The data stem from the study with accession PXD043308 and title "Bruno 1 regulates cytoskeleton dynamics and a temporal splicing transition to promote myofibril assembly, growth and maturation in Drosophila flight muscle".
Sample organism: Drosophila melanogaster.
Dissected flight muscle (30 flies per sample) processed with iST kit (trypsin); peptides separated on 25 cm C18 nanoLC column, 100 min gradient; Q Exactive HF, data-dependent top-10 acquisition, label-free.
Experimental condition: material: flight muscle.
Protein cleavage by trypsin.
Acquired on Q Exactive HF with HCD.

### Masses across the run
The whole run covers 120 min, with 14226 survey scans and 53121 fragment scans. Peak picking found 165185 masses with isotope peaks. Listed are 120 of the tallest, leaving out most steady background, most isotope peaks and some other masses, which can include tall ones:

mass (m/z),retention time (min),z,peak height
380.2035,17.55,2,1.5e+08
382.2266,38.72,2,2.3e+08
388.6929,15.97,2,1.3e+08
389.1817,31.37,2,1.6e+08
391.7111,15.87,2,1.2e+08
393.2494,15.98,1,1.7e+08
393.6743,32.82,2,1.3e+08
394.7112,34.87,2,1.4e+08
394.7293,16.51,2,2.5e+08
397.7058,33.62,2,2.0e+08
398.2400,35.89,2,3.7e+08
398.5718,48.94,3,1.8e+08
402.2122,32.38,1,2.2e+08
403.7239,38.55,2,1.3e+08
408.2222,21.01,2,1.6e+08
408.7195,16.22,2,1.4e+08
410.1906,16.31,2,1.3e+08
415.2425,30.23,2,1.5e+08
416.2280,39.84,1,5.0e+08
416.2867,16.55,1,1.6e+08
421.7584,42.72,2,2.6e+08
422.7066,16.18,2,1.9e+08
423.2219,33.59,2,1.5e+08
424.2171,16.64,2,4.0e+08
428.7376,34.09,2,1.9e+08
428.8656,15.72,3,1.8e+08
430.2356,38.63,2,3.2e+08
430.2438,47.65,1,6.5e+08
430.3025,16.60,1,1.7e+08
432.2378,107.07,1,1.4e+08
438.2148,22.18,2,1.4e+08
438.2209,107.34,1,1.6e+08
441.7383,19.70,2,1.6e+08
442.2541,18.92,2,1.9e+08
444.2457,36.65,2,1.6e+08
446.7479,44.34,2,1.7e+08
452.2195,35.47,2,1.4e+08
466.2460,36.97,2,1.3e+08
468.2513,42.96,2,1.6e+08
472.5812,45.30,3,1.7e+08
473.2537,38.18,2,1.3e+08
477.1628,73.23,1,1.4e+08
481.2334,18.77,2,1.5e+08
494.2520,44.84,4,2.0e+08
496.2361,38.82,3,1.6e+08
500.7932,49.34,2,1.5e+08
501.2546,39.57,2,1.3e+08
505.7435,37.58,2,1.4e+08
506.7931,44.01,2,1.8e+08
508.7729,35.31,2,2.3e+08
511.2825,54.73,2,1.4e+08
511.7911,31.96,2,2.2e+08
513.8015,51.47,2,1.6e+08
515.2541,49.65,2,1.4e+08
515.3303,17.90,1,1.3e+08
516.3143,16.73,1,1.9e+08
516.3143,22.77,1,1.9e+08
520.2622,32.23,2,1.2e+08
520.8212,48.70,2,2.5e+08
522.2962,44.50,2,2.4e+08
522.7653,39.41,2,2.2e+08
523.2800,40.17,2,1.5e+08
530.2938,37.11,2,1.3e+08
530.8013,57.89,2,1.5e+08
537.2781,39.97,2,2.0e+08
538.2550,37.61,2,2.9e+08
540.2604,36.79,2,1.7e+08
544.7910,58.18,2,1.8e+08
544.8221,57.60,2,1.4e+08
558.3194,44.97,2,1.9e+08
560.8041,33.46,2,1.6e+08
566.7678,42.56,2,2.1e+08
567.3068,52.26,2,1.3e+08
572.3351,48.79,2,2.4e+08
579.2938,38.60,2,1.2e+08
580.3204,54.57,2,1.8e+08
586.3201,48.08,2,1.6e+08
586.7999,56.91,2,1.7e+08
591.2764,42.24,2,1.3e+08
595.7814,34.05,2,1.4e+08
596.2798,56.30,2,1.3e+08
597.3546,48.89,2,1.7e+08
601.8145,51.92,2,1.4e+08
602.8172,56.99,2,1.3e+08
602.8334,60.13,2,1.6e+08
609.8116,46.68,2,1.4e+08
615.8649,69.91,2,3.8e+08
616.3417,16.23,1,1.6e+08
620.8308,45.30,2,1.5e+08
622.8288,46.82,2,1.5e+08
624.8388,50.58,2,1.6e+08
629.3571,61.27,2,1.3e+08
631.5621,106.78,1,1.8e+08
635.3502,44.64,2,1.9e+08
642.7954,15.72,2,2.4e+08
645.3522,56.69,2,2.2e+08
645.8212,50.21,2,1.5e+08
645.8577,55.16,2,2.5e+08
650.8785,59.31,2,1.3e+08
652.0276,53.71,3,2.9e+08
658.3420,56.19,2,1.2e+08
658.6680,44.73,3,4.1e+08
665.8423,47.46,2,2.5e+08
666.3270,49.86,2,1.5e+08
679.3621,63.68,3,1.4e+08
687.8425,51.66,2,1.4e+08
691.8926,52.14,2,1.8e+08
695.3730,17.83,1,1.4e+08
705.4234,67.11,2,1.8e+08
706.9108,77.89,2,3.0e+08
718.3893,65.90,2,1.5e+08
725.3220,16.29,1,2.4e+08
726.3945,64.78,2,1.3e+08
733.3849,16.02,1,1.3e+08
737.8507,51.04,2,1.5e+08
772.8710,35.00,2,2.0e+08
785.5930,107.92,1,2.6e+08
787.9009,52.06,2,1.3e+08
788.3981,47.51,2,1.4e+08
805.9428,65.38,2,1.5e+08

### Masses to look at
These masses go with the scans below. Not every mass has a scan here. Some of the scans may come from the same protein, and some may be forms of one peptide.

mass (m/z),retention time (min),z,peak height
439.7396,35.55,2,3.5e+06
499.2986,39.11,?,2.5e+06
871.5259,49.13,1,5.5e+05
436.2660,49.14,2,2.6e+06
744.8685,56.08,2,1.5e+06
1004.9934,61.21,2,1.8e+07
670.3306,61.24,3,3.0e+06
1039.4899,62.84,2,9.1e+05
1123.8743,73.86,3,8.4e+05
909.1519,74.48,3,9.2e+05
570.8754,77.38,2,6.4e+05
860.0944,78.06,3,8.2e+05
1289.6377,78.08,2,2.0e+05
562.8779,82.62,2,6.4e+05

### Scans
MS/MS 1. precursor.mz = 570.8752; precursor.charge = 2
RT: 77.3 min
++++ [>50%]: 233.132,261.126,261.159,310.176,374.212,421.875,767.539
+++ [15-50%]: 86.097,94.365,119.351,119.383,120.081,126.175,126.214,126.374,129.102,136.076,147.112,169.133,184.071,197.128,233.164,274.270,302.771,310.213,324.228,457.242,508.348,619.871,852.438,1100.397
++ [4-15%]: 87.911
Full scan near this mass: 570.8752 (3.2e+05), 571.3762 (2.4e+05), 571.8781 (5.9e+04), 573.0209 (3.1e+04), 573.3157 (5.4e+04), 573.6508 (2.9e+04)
Candidates, best first:
  M[+15.9949]LLPLLLALK (prob. 0.90)
Identified fragments: imm. L/I (86.10); y1-H2O (129.10); y1 (147.11); b2-CH4SO (197.13); a2 (233.13); b2 (261.13); b3-CH4SO (310.21); LLP internal (324.23); b3 (374.21); PLLLA internal (508.35); y7 (767.54)

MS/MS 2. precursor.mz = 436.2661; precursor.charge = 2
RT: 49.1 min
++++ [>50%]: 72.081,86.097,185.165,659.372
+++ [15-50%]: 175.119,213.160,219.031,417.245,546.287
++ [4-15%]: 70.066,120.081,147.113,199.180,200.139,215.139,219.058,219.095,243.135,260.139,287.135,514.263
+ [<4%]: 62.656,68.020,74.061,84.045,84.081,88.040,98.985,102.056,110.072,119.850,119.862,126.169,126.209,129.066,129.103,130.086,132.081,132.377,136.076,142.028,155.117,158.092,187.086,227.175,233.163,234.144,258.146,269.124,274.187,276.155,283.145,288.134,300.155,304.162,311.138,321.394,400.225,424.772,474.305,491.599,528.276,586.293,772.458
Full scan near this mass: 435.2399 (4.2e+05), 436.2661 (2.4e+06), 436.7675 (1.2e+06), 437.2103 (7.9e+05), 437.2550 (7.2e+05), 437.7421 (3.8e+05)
Candidates, best first:
  VLLEIER (prob. 0.99)
Identified fragments: imm. V (72.08); imm. E-H2O (84.05); imm. L/I (86.10); imm. E (102.06); y1-NH3 (158.09); y1 (175.12); a2 (185.17); LL-CO internal (199.18); b2 (213.16); LE-CO internal (215.14); LL internal (227.18); LE internal (243.14); y2-NH3 (287.14); y2 (304.16); y3 (417.25); y4-H2O (528.28); y4 (546.29); y5 (659.37); y6 (772.46)

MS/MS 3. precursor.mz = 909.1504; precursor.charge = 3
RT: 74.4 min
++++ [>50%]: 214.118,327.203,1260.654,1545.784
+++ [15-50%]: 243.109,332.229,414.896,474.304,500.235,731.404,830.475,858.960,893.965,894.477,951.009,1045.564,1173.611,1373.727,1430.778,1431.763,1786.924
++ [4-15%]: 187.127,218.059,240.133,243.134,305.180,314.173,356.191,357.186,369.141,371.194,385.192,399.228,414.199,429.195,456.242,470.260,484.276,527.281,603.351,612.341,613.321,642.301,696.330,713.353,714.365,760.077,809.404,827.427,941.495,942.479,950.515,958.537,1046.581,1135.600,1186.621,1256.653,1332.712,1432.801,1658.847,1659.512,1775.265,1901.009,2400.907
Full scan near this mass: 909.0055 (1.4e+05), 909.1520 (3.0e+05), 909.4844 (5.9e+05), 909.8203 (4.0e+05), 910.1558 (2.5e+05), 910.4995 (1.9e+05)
Candidates, best first:
  NVLEADALLGAIDGISQSQVQEAAK[+57.0215]K (prob. 0.70)
Identified fragments: b2 (214.12); LE internal (243.13); LEA internal (314.17); b3 (327.20); y2 (332.23); QVQ internal (356.19); ADAL internal (371.19); LEAD internal (429.20); b4 (456.24); y4 (474.30); b5 (527.28); y5 (603.35); b6 (642.30); b7-NH3 (696.33); b7 (713.35); y6-NH3 (714.37); y6 (731.40); b8-NH3 (809.40); y7 (830.48); y17++ (893.97); y8-NH3 (941.50); y18++ (950.52); y8 (958.54); y9 (1045.56); y22++ (1135.60); y10 (1173.61); y24++ (1256.65); y11 (1260.65); y12 (1373.73); y13 (1430.78); y14 (1545.78); y15 (1658.85); y17 (1786.92)

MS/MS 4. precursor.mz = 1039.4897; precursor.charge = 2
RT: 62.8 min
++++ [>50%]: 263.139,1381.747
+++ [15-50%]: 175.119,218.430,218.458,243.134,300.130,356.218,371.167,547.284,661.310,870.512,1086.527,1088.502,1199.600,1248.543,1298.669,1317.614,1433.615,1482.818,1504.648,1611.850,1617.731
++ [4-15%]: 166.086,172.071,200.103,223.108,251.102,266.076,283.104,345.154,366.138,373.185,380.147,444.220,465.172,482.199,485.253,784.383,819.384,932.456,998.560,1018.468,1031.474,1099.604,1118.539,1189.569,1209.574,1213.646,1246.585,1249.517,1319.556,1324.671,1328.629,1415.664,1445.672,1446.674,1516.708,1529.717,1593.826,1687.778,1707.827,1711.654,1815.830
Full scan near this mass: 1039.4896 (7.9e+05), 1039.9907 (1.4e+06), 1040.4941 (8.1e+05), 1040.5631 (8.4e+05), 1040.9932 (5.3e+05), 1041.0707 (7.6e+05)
Candidates, best first:
  NGQAGAADLAYNHYGLAQPF (prob. 0.90)
Identified fragments: y1 (166.09); b2 (172.07); AGA internal (200.10); y2 (263.14); b3-NH3 (283.10); b3 (300.13); b4 (371.17); y3-H2O (373.19); y4-H2O (444.22); b6-NH3 (482.20); y8 (932.46); y10 (1209.57); b17 (1687.78); y16 (1707.83); b18 (1815.83)

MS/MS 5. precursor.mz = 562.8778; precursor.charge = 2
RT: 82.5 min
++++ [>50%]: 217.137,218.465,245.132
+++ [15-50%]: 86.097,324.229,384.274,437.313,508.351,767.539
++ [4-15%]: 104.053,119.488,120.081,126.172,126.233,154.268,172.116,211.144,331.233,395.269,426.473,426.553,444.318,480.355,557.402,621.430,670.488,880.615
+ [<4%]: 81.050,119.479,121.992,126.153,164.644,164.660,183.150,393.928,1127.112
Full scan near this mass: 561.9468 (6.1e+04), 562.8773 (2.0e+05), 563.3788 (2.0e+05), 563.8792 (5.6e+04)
Candidates, best first:
  MLLPLLLALK (prob. 0.99)
Identified fragments: imm. L/I (86.10); imm. M (104.05); LP-CO internal (183.15); LP internal (211.14); a2 (217.14); b2 (245.13); LLP internal (324.23); y3 (331.23); y7++ (384.27); LLPL internal (437.31); y4 (444.32); PLLLA internal (508.35); y5 (557.40); PLLLAL internal (621.43); y6 (670.49); y7 (767.54)

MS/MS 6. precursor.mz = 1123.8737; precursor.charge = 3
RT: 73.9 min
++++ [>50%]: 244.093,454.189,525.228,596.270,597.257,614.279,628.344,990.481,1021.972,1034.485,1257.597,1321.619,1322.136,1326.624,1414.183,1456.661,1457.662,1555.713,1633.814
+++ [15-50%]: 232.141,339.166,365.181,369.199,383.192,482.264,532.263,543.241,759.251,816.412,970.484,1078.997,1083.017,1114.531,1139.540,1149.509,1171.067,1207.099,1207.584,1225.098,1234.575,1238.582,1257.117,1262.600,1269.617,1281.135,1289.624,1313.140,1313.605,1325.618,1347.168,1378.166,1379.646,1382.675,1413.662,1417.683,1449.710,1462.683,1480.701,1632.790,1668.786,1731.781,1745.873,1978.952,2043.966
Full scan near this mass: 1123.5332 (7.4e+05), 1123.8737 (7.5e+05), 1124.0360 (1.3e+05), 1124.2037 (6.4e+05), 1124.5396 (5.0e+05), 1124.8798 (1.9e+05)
Candidates, best first:
  ENLDAAIETALANPVDHNFAIDM[+15.9949]AGNLYHGR selected as M+1 (prob. 0.99)
Identified fragments: y2 (232.14); b2 (244.09); b3-H2O (339.17); y3 (369.20); b4-H2O (454.19); b5-H2O (525.23); y4 (532.26); b5 (543.24); b6-H2O (596.27); b6-NH3 (597.26); b6 (614.28); y7 (816.41); y9-CH4SO (970.48); y18++ (1021.97); y9 (1034.49); y19++ (1079.00); y20++ (1114.53); y10 (1149.51); y21++ (1171.07); y23-CH4SO++ (1225.10); y23++ (1257.12); y11 (1262.60); y24-CH4SO++ (1289.62); y24++ (1321.62); y25++ (1378.17); y13-H2O (1462.68); y13 (1480.70); y18-CH4SO (1978.95)

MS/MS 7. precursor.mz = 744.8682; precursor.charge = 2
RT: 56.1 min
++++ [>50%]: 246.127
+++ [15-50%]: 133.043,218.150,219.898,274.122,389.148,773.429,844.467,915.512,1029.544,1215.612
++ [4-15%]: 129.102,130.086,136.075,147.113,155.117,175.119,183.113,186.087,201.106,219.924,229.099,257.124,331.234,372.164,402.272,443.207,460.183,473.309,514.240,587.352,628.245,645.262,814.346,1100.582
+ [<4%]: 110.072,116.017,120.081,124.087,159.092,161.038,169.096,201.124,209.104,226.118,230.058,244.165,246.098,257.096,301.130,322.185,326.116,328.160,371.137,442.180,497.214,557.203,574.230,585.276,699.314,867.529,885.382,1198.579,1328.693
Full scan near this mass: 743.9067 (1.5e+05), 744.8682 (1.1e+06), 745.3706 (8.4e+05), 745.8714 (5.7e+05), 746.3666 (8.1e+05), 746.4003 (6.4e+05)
Candidates, best first:
  C[+57.0215]LDANAAWNAAIAK (prob. 0.99)
Identified fragments: y1-H2O (129.10); y1-NH3 (130.09); a1 (133.04); y1 (147.11); imm. W (159.09); AN internal (186.09); y2-NH3 (201.12); y2 (218.15); a2 (246.13); ANA internal (257.12); b2 (274.12); WN internal (301.13); ANAA internal (328.16); y3 (331.23); b3-H2O (371.14); AWN internal (372.16); b3 (389.15); y4 (402.27); b4-H2O (442.18); NAAW internal (443.21); b4 (460.18); y5 (473.31); b5-NH3 (557.20); b5 (574.23); y6 (587.35); b6-NH3 (628.25); b6 (645.26); y7 (773.43); y8 (844.47); y9 (915.51); y10 (1029.54); y11 (1100.58); y12-NH3 (1198.58); y12 (1215.61); y13 (1328.69)

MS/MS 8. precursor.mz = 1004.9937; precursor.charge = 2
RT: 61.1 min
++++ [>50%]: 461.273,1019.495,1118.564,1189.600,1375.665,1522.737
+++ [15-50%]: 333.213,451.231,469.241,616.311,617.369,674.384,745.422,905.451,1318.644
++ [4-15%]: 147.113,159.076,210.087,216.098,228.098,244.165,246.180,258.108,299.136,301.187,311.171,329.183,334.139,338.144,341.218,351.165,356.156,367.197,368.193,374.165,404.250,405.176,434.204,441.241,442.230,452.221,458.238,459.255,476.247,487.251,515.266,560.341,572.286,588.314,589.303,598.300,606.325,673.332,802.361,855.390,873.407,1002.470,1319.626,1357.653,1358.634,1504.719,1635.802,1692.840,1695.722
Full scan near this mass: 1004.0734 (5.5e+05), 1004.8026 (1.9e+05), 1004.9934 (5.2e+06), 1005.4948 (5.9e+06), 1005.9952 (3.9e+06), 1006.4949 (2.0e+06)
Candidates, best first:
  GTSAGLFGEAVNC[+57.0215]AGGVGASVK (prob. 0.99)
Identified fragments: y1 (147.11); b2 (159.08); SAG internal (216.10); b3-H2O (228.10); y2 (246.18); GEA internal (258.11); b4-H2O (299.14); SAGL internal (329.18); y3 (333.21); FGE internal (334.14); b5-H2O (356.16); b5 (374.17); y4 (404.25); FGEA internal (405.18); a6 (459.26); y5 (461.27); b6-H2O (469.24); b6 (487.25); y6 (560.34); b7-H2O (616.31); b8-H2O (673.33); y8 (674.38); y9 (745.42); b10-H2O (873.41); y10 (905.45); y11-NH3 (1002.47); y11 (1019.50); y12 (1118.56); y13 (1189.60); y14 (1318.64); y15-H2O (1357.65); y15-NH3 (1358.63); y15 (1375.67); y16-H2O (1504.72); y16 (1522.74); y18 (1692.84)

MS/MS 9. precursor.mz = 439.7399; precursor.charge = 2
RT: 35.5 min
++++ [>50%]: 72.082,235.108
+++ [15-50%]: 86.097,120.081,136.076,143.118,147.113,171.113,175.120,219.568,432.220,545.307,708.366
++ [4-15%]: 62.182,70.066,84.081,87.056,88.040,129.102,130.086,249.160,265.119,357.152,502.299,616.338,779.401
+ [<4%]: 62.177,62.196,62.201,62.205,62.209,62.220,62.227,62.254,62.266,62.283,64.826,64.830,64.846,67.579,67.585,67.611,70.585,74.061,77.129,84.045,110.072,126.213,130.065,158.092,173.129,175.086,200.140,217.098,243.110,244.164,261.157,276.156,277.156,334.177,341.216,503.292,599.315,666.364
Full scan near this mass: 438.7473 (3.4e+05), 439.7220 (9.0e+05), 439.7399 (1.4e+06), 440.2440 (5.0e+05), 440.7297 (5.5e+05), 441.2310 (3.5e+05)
Candidates, best first:
  VAYIQER (prob. 0.98)
Identified fragments: imm. V (72.08); imm. E-H2O (84.05); imm. L/I (86.10); imm. Y (136.08); a2 (143.12); y1-NH3 (158.09); b2 (171.11); y1 (175.12); AY internal (235.11); YI-CO internal (249.16); YI internal (277.16); b3 (334.18); y3 (432.22); y4 (545.31); y5 (708.37); y6 (779.40)

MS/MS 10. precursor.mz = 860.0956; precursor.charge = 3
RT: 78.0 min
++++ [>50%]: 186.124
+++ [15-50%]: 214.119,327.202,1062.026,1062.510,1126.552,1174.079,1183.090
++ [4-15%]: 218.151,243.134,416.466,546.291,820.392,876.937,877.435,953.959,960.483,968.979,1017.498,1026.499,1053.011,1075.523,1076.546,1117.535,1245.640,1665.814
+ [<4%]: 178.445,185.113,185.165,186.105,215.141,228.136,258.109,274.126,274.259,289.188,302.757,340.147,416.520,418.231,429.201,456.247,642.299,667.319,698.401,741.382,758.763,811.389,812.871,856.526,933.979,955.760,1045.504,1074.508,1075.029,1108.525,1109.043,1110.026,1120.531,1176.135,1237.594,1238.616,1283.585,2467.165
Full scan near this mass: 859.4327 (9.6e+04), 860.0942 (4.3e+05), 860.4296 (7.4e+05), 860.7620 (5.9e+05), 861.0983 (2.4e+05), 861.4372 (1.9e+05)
Candidates, best first:
  NVLEADALLGAIDGISQSQVQEAAK plus a calcium ion in place of two protons (+37.947 Da), site not determined (prob. 0.90)
Identified fragments: a2 (186.12); b2 (214.12); LE-CO internal (215.14); y2 (218.15); QV internal (228.14); LE internal (243.13); QE internal (258.11); y3 (289.19); b3 (327.20); y4 (418.23); LEAD internal (429.20); b4 (456.25); y5 (546.29); b6 (642.30); y16-H2O++ (811.39); y16++ (820.39); y17++ (876.94); y17++ M+1 (877.44); y19-NH3++ (960.48); y19++ (968.98); y20-H2O++ (1017.50); y20++ (1026.50); y21-H2O++ (1053.01); y21++ (1062.03); y10 (1075.52); y22-H2O++ (1117.54); y22++ (1126.55); y23-H2O++ (1174.08); y23++ (1183.09); y12 (1245.64)

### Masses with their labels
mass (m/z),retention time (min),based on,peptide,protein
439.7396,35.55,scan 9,VAYIQER,mRpS26
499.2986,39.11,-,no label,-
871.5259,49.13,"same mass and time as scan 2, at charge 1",VLLEIER,mRpS26 (or a close relative)
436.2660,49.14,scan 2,VLLEIER,mRpS26 (or a close relative)
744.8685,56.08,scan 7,C[+57.0215]LDANAAWNAAIAK,mRpS26
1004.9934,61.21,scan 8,GTSAGLFGEAVNC[+57.0215]AGGVGASVK,UQCR-C2
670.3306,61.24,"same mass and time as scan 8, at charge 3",GTSAGLFGEAVNC[+57.0215]AGGVGASVK,UQCR-C2
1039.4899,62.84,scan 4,NGQAGAADLAYNHYGLAQPF,RE74918p (Q6NP44)
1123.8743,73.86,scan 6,ENLDAAIETALANPVDHNFAIDM[+15.9949]AGNLYHGR selected as M+1,mRpS26
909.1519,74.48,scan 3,NVLEADALLGAIDGISQSQVQEAAK[+57.0215]K (uncertain),"UQCR-C2, if the peptide is right"
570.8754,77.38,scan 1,M[+15.9949]LLPLLLALK,RE74918p (Q6NP44)
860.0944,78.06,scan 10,NVLEADALLGAIDGISQSQVQEAAK + a calcium ion in place of two protons (+37.947 Da) (site open),UQCR-C2
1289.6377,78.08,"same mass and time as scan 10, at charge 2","NVLEADALLGAIDGISQSQVQEAAK and a calcium ion in place of two protons (+37.947 Da), position not fixed by the fragments",UQCR-C2
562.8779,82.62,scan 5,MLLPLLLALK,RE74918p (Q6NP44)

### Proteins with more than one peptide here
- Scans 1, 4 and 5: 2 peptides of RE74918p (CG1157, Q6NP44). These scans cover residues 151-160 and 230-249 of its 249 residues.
- Scans 2, 6, 7 and 9: 4 peptides of Small ribosomal subunit protein mS26 (mRpS26, Q9VVN2). These scans cover residues 110-123, 137-143, 162-168 and 176-206 of its 225 residues. 1 of the peptides could also come from a close relative.
- Scans 8 and 10: 2 peptides of AT02348p (UQCR-C2, Q9VV75). These scans cover residues 292-313 and 391-415 of its 440 residues. Scan 3 may belong here too.